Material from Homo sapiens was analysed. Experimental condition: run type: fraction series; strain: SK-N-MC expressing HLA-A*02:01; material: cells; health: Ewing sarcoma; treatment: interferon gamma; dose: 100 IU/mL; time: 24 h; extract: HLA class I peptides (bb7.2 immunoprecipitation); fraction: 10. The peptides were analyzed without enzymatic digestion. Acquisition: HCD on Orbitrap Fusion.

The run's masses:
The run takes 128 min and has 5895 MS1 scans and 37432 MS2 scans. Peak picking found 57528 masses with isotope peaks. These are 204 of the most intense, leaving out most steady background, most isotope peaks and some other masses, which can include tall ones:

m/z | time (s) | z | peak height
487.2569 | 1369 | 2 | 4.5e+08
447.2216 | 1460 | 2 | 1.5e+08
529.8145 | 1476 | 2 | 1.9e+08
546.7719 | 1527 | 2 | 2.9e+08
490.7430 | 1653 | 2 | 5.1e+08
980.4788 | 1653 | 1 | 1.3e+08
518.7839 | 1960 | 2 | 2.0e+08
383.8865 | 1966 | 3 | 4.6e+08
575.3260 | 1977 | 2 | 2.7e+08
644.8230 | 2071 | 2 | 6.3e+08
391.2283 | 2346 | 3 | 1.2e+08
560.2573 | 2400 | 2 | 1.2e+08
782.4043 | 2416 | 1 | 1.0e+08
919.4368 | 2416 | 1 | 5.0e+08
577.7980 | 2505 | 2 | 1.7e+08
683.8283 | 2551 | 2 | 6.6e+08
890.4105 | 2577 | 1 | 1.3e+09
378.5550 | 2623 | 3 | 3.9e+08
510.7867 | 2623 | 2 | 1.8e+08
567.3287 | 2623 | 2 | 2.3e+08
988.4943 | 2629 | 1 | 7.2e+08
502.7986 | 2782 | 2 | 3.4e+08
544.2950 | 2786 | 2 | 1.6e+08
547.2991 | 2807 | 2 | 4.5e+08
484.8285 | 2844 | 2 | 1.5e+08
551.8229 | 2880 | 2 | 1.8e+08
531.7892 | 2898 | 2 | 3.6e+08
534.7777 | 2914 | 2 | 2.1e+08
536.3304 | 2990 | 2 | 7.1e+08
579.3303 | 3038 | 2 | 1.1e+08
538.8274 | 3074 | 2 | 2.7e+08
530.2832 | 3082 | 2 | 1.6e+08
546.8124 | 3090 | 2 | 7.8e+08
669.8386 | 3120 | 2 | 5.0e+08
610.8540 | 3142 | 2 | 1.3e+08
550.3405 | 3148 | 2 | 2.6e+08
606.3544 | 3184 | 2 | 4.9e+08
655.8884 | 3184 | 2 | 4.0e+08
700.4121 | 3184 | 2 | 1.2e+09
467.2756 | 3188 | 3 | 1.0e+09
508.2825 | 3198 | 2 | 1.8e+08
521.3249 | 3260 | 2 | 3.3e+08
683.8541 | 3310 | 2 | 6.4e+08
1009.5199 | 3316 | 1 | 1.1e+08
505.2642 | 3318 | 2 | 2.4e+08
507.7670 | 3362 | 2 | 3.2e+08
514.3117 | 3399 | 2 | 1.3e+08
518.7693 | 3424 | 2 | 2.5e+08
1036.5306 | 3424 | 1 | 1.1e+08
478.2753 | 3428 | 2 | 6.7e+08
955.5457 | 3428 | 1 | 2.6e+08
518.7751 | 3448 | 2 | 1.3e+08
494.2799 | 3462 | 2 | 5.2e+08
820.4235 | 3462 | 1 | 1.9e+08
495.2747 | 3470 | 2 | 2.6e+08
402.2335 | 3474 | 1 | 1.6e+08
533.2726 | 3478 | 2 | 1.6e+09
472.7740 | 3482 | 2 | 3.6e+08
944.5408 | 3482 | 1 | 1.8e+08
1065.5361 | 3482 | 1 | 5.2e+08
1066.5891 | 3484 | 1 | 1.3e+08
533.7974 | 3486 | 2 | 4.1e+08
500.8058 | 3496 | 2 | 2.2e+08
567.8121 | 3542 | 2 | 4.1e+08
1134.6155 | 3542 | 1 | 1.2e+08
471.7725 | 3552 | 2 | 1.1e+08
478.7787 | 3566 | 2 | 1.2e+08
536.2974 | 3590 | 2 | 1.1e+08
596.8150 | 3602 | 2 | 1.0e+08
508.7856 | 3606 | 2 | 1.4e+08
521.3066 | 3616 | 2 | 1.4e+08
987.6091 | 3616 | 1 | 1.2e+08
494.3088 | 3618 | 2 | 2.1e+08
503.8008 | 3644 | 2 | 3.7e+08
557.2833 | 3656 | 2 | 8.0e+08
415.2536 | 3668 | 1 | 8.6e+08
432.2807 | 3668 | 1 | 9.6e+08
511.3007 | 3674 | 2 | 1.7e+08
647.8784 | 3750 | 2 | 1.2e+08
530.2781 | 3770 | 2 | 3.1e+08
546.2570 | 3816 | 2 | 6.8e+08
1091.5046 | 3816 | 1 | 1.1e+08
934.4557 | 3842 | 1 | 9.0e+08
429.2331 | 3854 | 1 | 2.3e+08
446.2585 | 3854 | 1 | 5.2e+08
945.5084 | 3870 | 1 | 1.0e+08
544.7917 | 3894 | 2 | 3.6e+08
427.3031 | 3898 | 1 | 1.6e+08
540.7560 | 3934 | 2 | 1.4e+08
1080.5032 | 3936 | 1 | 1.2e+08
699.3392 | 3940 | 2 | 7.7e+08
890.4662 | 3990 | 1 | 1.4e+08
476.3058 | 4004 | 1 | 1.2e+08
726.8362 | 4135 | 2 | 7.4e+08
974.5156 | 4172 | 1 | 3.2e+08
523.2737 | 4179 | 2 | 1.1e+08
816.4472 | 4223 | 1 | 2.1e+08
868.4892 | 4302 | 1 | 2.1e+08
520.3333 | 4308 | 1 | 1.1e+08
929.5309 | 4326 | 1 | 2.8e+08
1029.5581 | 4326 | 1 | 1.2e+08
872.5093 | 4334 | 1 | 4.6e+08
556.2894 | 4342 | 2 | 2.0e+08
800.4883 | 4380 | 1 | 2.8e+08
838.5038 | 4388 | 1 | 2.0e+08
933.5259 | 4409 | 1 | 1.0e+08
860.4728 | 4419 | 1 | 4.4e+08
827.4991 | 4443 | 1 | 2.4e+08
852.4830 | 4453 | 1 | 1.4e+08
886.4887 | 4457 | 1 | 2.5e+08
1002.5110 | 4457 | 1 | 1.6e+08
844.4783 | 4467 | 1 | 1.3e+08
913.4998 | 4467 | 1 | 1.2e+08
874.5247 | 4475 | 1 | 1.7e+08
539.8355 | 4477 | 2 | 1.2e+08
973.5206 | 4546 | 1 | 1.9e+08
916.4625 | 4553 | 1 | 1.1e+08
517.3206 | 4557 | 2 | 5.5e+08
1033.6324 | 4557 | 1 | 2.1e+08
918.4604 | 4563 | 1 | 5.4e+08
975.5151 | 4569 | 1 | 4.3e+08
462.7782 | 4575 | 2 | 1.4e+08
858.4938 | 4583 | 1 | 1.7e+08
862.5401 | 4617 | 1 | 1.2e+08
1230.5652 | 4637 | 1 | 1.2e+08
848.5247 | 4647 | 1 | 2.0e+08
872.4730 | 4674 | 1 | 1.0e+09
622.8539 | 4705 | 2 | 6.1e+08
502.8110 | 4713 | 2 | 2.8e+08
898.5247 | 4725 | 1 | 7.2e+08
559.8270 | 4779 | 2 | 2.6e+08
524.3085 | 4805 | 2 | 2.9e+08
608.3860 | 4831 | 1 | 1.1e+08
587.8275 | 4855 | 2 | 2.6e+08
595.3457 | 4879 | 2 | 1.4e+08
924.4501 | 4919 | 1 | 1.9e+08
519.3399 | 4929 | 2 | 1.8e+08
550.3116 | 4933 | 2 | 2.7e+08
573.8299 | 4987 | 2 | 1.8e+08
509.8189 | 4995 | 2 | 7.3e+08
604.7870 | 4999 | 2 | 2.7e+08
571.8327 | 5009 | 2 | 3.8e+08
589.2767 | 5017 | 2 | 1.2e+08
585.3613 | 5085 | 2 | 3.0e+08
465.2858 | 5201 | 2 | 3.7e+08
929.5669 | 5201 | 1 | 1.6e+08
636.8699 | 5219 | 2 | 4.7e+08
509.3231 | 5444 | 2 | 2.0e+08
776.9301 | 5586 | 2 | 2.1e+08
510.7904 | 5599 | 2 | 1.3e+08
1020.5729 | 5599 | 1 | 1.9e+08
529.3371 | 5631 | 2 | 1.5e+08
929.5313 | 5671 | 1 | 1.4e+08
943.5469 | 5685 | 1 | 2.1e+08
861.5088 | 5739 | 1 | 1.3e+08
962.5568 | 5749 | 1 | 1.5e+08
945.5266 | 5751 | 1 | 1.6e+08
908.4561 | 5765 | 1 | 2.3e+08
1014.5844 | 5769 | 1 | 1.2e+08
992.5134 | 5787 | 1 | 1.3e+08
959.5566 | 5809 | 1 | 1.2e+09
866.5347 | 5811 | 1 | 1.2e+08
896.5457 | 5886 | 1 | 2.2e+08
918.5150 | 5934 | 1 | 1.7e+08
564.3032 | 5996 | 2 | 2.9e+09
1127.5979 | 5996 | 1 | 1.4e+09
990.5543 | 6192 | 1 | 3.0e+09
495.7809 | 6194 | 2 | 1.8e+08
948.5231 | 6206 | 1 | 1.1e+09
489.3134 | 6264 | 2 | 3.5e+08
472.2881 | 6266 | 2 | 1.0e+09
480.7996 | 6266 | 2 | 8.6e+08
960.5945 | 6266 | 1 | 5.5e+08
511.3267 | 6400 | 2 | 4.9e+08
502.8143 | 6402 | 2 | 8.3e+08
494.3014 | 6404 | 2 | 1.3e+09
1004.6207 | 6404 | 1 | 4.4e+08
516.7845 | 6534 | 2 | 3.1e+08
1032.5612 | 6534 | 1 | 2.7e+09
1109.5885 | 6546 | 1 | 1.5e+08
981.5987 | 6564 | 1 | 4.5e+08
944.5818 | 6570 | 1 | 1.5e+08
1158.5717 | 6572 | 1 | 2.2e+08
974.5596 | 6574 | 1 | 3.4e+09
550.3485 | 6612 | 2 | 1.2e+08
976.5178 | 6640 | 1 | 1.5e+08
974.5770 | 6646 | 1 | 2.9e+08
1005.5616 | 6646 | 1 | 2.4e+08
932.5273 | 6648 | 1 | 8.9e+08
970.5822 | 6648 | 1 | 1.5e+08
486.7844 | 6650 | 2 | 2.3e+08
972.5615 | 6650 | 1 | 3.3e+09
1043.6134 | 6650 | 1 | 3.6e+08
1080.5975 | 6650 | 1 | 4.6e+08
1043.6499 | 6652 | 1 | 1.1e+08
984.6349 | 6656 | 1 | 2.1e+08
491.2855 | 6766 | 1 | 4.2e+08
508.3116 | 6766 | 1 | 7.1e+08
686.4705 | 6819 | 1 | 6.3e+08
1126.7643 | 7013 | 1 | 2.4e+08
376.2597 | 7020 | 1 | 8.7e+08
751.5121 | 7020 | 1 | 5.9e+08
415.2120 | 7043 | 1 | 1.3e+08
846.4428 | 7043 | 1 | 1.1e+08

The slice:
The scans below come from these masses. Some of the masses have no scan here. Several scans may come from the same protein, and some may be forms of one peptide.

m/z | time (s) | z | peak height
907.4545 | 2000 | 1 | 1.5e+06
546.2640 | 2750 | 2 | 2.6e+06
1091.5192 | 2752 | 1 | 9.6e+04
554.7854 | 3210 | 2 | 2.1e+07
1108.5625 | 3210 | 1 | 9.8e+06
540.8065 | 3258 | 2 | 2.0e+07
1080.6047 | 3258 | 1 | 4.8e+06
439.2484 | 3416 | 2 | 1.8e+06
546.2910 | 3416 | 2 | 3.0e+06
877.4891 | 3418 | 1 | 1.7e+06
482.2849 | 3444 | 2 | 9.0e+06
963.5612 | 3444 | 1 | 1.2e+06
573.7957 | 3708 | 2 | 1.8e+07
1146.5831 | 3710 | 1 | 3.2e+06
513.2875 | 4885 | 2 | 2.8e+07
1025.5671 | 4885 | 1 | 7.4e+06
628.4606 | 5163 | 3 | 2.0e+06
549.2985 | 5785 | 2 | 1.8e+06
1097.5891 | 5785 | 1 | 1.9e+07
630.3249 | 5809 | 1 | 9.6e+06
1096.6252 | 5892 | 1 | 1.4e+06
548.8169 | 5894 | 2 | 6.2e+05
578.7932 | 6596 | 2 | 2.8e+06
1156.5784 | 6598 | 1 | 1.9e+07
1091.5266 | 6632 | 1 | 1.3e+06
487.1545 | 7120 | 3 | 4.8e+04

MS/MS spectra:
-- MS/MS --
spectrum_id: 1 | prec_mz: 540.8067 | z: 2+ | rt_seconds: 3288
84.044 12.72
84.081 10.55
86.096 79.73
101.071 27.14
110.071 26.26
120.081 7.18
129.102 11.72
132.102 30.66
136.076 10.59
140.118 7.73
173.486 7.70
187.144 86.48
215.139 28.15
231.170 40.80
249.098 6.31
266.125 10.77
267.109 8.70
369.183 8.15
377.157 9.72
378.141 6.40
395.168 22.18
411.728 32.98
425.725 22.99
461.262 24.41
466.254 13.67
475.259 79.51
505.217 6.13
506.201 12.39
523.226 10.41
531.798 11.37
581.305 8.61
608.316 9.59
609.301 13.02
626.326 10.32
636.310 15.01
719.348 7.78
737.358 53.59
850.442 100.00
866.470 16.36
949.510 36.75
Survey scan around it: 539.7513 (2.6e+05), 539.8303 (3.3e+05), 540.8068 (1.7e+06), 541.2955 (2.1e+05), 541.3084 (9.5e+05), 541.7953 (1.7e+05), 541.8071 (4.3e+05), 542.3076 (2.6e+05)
Candidate: TLQEHQIVL (almost certain)
From: Small ribosomal subunit protein uS12m (MRPS12, O15235)
Annotation:
b7 850.44
a2 187.14
immonium L/I 86.10
b8++ 475.26
b6 737.36
y2 231.17
b8 949.51
y1 132.10
b2 215.14
immonium Q 101.07
immonium H 110.07
b7++ 425.73
int(QEH) 395.17
y7 866.47
b8-H2O++ 466.25
b5 609.30
immonium E-H2O 84.04
precursor-H2O++ 531.80
int(HQ) 266.13
int(QEHQ) 523.23
int(QEH-H2O) 377.16
int(EH) 267.11
a5 581.31
b6++ 369.18
b6-H2O 719.35
int(EH-H2O) 249.10

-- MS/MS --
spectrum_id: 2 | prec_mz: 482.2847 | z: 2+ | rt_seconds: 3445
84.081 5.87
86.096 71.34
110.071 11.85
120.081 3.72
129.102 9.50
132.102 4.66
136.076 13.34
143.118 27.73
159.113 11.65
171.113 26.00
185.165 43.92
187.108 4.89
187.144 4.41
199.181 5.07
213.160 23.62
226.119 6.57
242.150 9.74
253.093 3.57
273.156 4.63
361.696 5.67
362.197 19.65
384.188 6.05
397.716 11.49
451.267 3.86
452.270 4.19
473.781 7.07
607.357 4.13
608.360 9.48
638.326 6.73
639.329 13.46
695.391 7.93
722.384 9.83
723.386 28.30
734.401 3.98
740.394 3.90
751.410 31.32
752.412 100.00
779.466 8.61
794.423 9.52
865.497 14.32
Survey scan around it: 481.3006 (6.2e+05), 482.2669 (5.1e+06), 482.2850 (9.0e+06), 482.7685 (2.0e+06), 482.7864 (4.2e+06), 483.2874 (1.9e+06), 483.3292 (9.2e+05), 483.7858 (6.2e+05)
Candidate: VLGSGVYRI (almost certain)
From: Multifunctional protein CAD (CAD, P27708)
Annotation:
immonium L/I 86.10
a2 185.17
y7 751.41
b2 213.16
immonium Y 136.08
y1 132.10
y5 607.36
y3 451.27

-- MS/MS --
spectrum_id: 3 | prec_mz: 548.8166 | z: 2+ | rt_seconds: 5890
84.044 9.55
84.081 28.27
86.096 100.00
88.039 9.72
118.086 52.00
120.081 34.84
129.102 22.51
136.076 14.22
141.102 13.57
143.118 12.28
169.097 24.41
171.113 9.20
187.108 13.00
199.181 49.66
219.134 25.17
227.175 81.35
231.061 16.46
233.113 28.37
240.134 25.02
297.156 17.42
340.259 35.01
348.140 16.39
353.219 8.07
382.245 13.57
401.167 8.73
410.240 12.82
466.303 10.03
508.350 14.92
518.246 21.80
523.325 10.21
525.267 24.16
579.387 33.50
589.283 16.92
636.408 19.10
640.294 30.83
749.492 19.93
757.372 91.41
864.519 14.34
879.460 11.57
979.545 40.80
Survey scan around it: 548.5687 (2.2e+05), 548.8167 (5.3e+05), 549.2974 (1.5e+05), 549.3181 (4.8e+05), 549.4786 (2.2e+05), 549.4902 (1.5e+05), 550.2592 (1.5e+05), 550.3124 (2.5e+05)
Candidate: LLLPAAGLDDV (almost certain)
From: Ras GTPase-activating-like protein IQGAP3 (IQGAP3, Q86VI3)
Annotation:
immonium L/I 86.10
y8 757.37
b2 227.18
y1 118.09
a2 199.18
b10 979.55
b3 340.26
b6 579.39
y2 233.11
int(PAA) 240.13
int(PA) 169.10
int(PAAGLD) 525.27
y5 518.25
b8 749.49
b7 636.41
int(PAAG) 297.16
y6 589.28
int(DD) 231.06
y3 348.14
b5 508.35
b9 864.52
int(PA-CO) 141.10
int(PAAGL) 410.24
int(GL-CO) 143.12
immonium D 88.04
int(GL) 171.11
int(GLDD) 401.17
int(LPAA) 353.22

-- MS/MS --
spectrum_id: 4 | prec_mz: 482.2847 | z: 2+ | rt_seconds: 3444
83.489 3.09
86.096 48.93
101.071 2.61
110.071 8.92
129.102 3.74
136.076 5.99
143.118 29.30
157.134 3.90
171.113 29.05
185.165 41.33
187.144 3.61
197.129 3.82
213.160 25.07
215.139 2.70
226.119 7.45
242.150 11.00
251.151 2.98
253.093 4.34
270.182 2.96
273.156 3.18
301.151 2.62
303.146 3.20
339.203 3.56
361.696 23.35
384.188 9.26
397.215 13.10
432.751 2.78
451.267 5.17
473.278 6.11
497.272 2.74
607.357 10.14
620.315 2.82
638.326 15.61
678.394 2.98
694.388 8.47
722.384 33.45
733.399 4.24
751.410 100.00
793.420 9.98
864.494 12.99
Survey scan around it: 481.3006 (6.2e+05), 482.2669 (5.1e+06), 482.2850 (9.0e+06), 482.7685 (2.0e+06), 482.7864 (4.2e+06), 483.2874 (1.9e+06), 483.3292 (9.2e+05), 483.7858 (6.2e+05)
Same precursor as scan 2 and at about the same time. The peaks in common include that scan's b2, y3, y5 and y7.
Candidate: VLGSGVYRI (almost certain)
From: Multifunctional protein CAD (CAD, P27708)
Annotation:
y7 751.41
immonium L/I 86.10
a2 185.17
b2 213.16
y8 864.49
y5 607.36
y6 694.39
precursor-H2O++ 473.28
immonium Y 136.08
y3 451.27
y7-H2O 733.40
b4-H2O 339.20
b3 270.18
y8++ 432.75
int(GSGV) 301.15
Probable second peptide in the scan: GLAPQIHDL [z=2] - b2 171.11, b3 242.15, y3 384.19, y4 497.27, y6 722.38, y7 793.42

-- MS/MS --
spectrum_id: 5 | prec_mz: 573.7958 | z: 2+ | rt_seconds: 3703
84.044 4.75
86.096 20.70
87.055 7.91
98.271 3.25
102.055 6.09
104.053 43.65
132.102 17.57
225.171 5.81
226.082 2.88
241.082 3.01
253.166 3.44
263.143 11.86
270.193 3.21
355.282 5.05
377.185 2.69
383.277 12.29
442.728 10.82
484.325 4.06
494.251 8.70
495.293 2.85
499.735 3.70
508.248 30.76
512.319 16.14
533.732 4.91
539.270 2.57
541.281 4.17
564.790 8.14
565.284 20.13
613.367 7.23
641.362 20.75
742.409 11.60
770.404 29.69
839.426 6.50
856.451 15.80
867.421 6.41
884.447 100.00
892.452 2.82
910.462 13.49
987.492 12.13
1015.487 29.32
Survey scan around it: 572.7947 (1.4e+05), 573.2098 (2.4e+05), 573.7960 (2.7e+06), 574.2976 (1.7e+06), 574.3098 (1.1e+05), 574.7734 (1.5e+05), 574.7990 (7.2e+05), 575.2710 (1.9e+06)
Candidate: RLIEEENML (almost certain)
From: Gamma-tubulin complex component 4 (TUBGCP4, Q9UGJ1)
Annotation:
b7 884.45
immonium M 104.05
b8++ 508.25
b6 770.40
b8 1015.49
b5 641.36
immonium L/I 86.10
precursor-NH3++ 565.28
y1 132.10
b4 512.32
a7 856.45
b3 383.28
a8 987.49
y2 263.14
a6 742.41
b7++ 442.73
precursor-H2O++ 564.79
immonium N 87.06
a5 613.37
b7-NH3 867.42
immonium E 102.06
a3 355.28
immonium E-H2O 84.04
a4 484.33
b8-NH3++ 499.74
b2-NH3 253.17
b2 270.19
b4-NH3 495.29
y3 377.19

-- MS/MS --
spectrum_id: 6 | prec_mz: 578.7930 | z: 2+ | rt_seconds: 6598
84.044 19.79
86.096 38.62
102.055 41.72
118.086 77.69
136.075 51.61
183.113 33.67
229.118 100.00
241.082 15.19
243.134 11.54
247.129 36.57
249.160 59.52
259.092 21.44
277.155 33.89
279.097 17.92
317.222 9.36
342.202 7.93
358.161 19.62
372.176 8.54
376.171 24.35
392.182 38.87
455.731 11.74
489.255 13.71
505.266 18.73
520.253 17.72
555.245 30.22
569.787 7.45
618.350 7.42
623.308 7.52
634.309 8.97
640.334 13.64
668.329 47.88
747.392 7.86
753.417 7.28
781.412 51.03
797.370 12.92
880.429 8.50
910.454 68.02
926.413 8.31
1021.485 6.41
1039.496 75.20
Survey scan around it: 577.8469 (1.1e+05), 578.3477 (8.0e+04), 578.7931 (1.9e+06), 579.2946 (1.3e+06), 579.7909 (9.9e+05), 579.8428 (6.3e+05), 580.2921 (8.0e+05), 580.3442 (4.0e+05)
Candidate: YIYDLLEEV (almost certain)
From: Kinesin-like protein KIF23 (KIF23, Q02241)
Annotation:
y2-H2O 229.12
y1 118.09
b8 1039.50
b7 910.45
a2 249.16
immonium Y 136.08
b6 781.41
b5 668.33
immonium E 102.06
int(IYD) 392.18
immonium L/I 86.10
y2 247.13
b2 277.16
b4 555.25
y3 376.17
int(EE) 259.09
immonium E-H2O 84.04
y3-H2O 358.16
int(IYDL) 505.27
int(YD) 279.10
int(EE-H2O) 241.08
y4 489.26
a5 640.33
int(LE) 243.13
int(LEE) 372.18
y7 880.43
int(DLL) 342.20
precursor-H2O++ 569.79
a6 753.42
b8-H2O 1021.49

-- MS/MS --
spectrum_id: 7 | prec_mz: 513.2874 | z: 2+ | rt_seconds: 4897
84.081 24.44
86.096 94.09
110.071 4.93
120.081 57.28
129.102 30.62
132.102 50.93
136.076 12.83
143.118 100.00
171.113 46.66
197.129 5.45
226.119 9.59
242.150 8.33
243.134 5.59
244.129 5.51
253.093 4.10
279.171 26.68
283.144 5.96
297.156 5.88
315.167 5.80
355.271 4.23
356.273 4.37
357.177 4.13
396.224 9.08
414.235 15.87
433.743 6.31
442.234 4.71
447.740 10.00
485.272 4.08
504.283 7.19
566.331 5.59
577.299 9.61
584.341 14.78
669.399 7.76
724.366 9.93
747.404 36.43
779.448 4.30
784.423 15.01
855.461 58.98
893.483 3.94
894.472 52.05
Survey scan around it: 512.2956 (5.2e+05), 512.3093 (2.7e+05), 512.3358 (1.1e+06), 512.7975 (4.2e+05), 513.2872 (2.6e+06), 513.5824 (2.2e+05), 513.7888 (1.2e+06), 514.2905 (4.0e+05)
Candidate: GLADKVYFL (almost certain)
From: Multifunctional protein CAD (CAD, P27708)
Annotation:
a2 143.12
immonium L/I 86.10
y7 855.46
immonium F 120.08
b8 894.47
y1 132.10
b2 171.11
b7 747.40
y2 279.17
immonium K-NH3 84.08
int(ADKV) 414.24
y6 784.42
b6 584.34
immonium Y 136.08
b8++ 447.74
b3 242.15
y5 669.40
precursor-H2O++ 504.28
int(ADK) 315.17
b6-H2O 566.33
int(DK) 244.13
y3 442.23
b4 357.18
b5 485.27

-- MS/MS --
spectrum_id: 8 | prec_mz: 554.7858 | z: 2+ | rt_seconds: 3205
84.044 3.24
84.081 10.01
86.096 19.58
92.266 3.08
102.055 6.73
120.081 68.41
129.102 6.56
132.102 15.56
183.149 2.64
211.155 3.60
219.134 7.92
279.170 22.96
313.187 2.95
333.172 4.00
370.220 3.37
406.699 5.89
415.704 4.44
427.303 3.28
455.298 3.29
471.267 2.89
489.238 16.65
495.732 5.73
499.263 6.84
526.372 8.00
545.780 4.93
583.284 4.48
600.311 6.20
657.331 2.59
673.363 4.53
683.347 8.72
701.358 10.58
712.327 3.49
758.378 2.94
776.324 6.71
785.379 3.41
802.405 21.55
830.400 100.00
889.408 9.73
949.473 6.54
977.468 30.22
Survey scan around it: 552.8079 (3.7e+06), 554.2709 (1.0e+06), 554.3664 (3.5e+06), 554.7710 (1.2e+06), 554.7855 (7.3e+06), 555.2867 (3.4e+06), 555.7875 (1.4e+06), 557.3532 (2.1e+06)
Candidate: RVNETTEFL (almost certain)
From: Protein mono-ADP-ribosyltransferase PARP4 (PARP4, Q9UKK3)
Annotation:
b7 830.40
immonium F 120.08
b8 977.47
y2 279.17
a7 802.41
immonium L/I 86.10
b8++ 489.24
y1 132.10
b6 701.36
b6-H2O 683.35
b4 499.26
immonium E 102.06
a8 949.47
b5 600.31
b7-H2O++ 406.70
precursor-H2O++ 545.78
a6 673.36
b5-NH3 583.28
b7++ 415.70
b3 370.22
immonium E-H2O 84.04
a4 471.27

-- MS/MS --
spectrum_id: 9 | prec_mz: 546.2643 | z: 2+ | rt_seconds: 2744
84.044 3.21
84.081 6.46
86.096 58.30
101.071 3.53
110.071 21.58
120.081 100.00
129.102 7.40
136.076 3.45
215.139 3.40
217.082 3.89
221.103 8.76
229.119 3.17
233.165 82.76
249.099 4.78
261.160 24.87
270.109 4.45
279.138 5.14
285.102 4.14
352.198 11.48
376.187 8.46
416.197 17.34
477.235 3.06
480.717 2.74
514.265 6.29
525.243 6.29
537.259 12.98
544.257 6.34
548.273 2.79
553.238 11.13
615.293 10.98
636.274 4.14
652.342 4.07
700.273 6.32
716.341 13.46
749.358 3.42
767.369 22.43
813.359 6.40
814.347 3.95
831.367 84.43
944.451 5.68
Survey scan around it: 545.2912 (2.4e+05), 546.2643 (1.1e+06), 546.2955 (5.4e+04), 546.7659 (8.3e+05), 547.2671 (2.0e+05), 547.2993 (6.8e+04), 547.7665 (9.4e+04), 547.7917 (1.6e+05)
Candidate: FIDTAQHM(+15.99)L (almost certain)
From: Gamma-tubulin complex component 4 (TUBGCP4, Q9UGJ1)
Annotation:
immonium F 120.08
y7 831.37
a2 233.17
immonium L/I 86.10
b2 261.16
y7-CH4SO 767.37
immonium H 110.07
y3 416.20
y6 716.34
precursor-H2O++ 537.26
y3-CH4SO 352.20
y5 615.29
b3 376.19
y7-H2O 813.36
y4 544.26
precursor-CH4SO++ 514.27
y8 944.45
y2 279.14
int(HM(+15.99)) 285.10
y6-CH4SO 652.34
y7-NH3 814.35
int(DT) 217.08
immonium Q 101.07
y2-CH4SO 215.14
immonium Q-NH3 84.04
int(ID) 229.12
b4 477.24
b5 548.27
b8++ 480.72

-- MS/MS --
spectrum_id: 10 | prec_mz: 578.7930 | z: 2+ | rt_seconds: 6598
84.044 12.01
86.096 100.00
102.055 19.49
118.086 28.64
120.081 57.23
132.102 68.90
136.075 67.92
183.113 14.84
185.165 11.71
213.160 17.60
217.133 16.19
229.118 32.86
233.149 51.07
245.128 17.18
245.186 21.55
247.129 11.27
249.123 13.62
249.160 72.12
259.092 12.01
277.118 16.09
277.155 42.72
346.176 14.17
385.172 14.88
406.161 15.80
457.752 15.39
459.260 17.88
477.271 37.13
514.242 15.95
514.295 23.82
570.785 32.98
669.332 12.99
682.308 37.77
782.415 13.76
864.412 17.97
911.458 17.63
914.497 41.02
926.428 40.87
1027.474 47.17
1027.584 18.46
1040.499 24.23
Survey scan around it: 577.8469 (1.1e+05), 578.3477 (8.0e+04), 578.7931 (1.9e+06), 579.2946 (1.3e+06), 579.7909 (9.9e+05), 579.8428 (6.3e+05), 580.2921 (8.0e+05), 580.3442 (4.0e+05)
The same precursor as scan 6 and at about the same time. The peaks in common include that scan's b2, y1 and y2.
Candidate: YIYDLLEEV (highly likely)
From: Kinesin-like protein KIF23 (KIF23, Q02241)
Annotation:
immonium L/I 86.10
a2 249.16
immonium Y 136.08
b2 277.16
y2-H2O 229.12
y1 118.09
immonium E 102.06
immonium E-H2O 84.04
y2 247.13
Probable second peptide in the scan: YIFEEPFTI [z=2] - y1 132.10, y2 233.15, y4 477.27, b5 682.31, b7 926.43, b8 1027.47

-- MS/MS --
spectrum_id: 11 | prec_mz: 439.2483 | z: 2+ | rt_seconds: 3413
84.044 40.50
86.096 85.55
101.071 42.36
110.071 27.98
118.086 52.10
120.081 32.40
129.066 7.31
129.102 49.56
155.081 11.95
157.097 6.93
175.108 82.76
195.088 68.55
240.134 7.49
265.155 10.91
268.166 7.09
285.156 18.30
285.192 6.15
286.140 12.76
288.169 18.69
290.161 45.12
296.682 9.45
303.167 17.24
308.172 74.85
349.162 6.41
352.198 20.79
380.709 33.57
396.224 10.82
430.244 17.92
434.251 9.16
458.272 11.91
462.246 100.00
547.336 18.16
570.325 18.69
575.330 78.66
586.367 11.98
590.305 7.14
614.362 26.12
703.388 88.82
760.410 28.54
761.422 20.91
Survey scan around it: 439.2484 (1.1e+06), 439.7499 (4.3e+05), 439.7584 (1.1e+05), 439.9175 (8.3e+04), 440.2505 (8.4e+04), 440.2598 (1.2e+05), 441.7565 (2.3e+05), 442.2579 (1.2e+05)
Candidate: HGIPGLQGV (almost certain)
From: Multifunctional protein CAD (CAD, P27708)
Annotation:
b5 462.25
b7 703.39
immonium L/I 86.10
y2 175.11
b6 575.33
b3 308.17
b2 195.09
y1 118.09
b3-H2O 290.16
immonium Q 101.07
immonium Q-NH3 84.04
b8++ 380.71
b8 760.41
immonium H 110.07
b7++ 352.20
b6++ 288.17
y6 570.33
y3-H2O 285.16
a6 547.34
precursor-H2O++ 430.24
y3 303.17
y3-NH3 286.14
int(PG) 155.08
int(PGLQ) 396.22
a5 434.25
int(GIP) 268.17
y2-H2O 157.10

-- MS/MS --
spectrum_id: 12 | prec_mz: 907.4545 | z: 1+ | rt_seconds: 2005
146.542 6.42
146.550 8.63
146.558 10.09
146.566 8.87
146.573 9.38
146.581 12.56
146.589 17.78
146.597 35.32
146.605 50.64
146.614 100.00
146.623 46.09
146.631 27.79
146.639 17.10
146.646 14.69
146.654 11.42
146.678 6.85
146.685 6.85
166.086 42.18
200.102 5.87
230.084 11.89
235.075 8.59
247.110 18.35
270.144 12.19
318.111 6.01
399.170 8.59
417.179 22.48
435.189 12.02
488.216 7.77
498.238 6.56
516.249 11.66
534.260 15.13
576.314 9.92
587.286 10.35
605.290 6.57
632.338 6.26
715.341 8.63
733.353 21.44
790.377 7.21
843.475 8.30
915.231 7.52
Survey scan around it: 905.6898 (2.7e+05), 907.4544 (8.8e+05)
Candidate: VM(+15.99)STVAQGV (almost certain)
From: BRCA2-interacting transcriptional repressor EMSY (EMSY, Q7Z589)
Annotation:
b4-H2O 417.18
b7 733.35
b2 247.11
b5 534.26
b3-CH4SO 270.14
b4 435.19
b5-H2O 516.25
b6-H2O 587.29
b7-H2O 715.34
b8 790.38
b6 605.29

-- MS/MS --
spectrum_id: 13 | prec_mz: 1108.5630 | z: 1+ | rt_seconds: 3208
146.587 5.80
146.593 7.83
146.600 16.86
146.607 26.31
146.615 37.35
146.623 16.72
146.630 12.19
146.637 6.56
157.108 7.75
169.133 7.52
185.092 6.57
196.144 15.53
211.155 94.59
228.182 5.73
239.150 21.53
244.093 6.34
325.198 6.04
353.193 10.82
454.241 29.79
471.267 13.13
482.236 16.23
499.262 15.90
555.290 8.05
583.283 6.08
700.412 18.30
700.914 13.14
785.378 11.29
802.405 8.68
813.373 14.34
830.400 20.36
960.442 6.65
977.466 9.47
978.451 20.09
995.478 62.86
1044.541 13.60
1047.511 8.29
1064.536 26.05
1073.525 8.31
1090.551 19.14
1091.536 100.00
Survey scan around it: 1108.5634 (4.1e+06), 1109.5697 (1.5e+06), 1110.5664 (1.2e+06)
Same neutral mass as scan 8, at another charge and at about the same time. Shared peaks include scan 8's b4, b7 and b8.
Candidate: RVNETTEFL (highly likely)
From: Protein mono-ADP-ribosyltransferase PARP4 (PARP4, Q9UKK3)
Annotation:
precursor-NH3 1091.54
b7 830.40
precursor-H2O 1090.55
b4-NH3 482.24
b4 499.26
b7-NH3 813.37
a4 471.27
b8 977.47
a7 802.41
b8-NH3 960.44
b5-NH3 583.28
a2 228.18

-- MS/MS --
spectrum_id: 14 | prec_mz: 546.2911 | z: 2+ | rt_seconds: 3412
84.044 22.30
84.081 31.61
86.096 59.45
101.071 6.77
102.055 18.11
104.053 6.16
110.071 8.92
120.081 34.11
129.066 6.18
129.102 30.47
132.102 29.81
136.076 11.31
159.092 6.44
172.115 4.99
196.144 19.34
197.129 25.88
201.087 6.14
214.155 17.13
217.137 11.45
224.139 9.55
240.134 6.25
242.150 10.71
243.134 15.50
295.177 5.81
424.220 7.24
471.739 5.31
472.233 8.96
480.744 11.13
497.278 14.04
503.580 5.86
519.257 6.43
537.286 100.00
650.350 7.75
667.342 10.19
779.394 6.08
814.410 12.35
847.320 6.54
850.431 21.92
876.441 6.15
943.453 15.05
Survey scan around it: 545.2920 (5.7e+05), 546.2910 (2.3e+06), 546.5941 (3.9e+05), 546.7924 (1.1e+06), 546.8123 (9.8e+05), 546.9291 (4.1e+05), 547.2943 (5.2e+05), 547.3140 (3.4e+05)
Candidate: QLAEKNFEL (almost certain)
From: Multifunctional protein CAD (CAD, P27708)
Annotation:
precursor-H2O++ 537.29
immonium L/I 86.10
immonium F 120.08
immonium K-NH3 84.08
y1 132.10
immonium E-H2O 84.04
y7 850.43
immonium E 102.06
a2 214.16
y2-H2O 243.13
b8-NH3 943.45
b7-NH3 814.41
b8++ 480.74
b2 242.15
b6-NH3 667.34
b2-H2O 224.14
b8-NH3++ 472.23
y5 650.35
b4-H2O 424.22
a1 101.07
int(EKNF) 519.26
int(AE) 201.09
y6 779.39
b3-H2O 295.18
b8-H2O++ 471.74

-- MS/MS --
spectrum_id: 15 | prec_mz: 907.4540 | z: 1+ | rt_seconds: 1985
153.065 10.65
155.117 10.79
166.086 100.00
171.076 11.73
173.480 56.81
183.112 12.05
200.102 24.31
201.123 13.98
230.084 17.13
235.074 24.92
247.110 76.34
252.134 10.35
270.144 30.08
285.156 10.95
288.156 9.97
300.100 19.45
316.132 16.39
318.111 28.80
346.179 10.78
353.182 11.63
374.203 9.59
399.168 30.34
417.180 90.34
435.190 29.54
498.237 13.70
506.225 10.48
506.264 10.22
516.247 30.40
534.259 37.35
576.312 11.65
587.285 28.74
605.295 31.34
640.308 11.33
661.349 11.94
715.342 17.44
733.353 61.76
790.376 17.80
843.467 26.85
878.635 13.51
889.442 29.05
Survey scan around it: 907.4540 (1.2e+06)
The same precursor as scan 12 and at about the same time. Shared peaks include that scan's b2, b4, b5, b6, b7 and b8.
Candidate: VM(+15.99)STVAQGV (almost certain)
From: BRCA2-interacting transcriptional repressor EMSY (EMSY, Q7Z589)
Annotation:
b4-H2O 417.18
b2 247.11
b7 733.35
b5 534.26
b6 605.30
b5-H2O 516.25
b3-CH4SO 270.14
b4 435.19
precursor-H2O 889.44
b6-H2O 587.29
int(M(+15.99)S) 235.07
int(AQ) 200.10
b8 790.38
b7-H2O 715.34
int(TV) 201.12
b2-CH4SO 183.11
y7 661.35
y3-H2O 285.16
a5 506.26
int(STV) 288.16
y4 374.20

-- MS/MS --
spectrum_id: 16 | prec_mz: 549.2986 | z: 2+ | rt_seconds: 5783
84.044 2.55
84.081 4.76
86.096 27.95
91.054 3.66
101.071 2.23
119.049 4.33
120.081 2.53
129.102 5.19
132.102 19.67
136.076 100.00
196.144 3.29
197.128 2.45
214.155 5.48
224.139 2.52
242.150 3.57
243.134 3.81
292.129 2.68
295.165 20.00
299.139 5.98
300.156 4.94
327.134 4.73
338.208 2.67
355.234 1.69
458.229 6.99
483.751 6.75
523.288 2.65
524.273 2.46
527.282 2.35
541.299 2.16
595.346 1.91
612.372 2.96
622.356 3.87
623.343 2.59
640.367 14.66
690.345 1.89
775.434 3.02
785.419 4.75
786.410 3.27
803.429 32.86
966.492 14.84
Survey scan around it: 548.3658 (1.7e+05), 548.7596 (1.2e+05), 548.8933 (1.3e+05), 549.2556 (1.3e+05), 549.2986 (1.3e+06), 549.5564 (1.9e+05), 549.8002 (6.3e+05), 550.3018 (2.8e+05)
Candidate: QILEGVYYL (almost certain)
From: Serine/threonine-protein kinase 17B (STK17B, O94768)
Annotation:
immonium Y 136.08
b7 803.43
immonium L/I 86.10
y2 295.17
y1 132.10
b8 966.49
b6 640.37
y3 458.23
int(YY-CO) 299.14
a2 214.16
int(LEG) 300.16
b7-H2O 785.42
int(YY) 327.13
b6-H2O 622.36
int(LE) 243.13
b2 242.15
b7-NH3 786.41
a7 775.43
a6 612.37
b3-NH3 338.21
b5-H2O 523.29
b6-NH3 623.34
immonium E-H2O 84.04
b2-H2O 224.14
b5-NH3 524.27
a1 101.07
b5 541.30
b3 355.23

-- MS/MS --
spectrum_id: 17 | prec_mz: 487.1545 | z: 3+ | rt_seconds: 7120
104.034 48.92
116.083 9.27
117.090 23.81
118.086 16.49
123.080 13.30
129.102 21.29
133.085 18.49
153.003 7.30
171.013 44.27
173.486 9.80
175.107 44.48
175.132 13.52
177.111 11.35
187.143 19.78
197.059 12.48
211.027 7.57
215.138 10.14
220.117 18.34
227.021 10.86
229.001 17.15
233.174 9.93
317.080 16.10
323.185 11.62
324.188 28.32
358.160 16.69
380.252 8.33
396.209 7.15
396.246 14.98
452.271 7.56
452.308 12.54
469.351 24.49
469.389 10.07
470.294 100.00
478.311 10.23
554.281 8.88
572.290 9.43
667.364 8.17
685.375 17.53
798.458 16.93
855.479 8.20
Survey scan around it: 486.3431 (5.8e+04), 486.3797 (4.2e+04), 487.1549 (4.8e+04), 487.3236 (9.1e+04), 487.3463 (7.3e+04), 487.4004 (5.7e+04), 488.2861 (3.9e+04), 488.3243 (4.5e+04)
Candidate: none found

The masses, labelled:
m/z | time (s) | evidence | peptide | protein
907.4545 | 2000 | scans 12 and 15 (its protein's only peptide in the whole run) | VM(+15.99)STVAQGV | EMSY (rests on one peptide)
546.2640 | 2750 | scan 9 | FIDTAQHM(+15.99)L | TUBGCP4
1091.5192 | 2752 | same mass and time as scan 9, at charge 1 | FIDTAQHM(+15.99)L | TUBGCP4
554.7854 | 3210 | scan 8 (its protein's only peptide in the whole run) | RVNETTEFL | PARP4 (rests on one peptide)
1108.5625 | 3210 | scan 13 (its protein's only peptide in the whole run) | RVNETTEFL | PARP4 (rests on one peptide)
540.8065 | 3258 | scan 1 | TLQEHQIVL | MRPS12
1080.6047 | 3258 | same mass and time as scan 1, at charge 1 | TLQEHQIVL | MRPS12
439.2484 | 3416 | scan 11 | HGIPGLQGV | CAD
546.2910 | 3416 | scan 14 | QLAEKNFEL | CAD
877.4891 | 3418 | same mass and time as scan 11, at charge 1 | HGIPGLQGV | CAD
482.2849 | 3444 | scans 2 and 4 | VLGSGVYRI | CAD
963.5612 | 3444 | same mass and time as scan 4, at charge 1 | VLGSGVYRI | CAD
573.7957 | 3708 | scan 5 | RLIEEENML | TUBGCP4
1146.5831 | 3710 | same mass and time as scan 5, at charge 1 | RLIEEENML | TUBGCP4
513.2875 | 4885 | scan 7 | GLADKVYFL | CAD
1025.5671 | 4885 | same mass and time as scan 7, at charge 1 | GLADKVYFL | CAD
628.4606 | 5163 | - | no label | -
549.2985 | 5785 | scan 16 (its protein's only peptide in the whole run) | QILEGVYYL | STK17B (rests on one peptide)
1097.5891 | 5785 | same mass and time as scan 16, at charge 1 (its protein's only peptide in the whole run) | QILEGVYYL | STK17B (rests on one peptide)
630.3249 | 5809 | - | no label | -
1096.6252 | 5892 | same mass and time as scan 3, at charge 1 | LLLPAAGLDDV | IQGAP3
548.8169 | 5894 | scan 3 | LLLPAAGLDDV | IQGAP3
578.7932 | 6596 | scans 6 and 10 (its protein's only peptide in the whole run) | YIYDLLEEV | KIF23 (rests on one peptide)
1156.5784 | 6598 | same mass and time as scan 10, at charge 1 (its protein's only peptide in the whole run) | YIYDLLEEV | KIF23 (rests on one peptide)
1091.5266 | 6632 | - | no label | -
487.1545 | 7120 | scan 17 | no label | -

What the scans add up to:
- Scans 2, 4, 7, 11 and 14: 4 peptides of Multifunctional protein CAD (CAD, P27708). These scans cover residues 111-119, 445-453, 937-945 and 1383-1391 of its 2225 residues.
- Scans 5 and 9: 2 peptides of Gamma-tubulin complex component 4 (TUBGCP4, Q9UGJ1). These scans cover residues 242-250 and 372-380 of its 667 residues.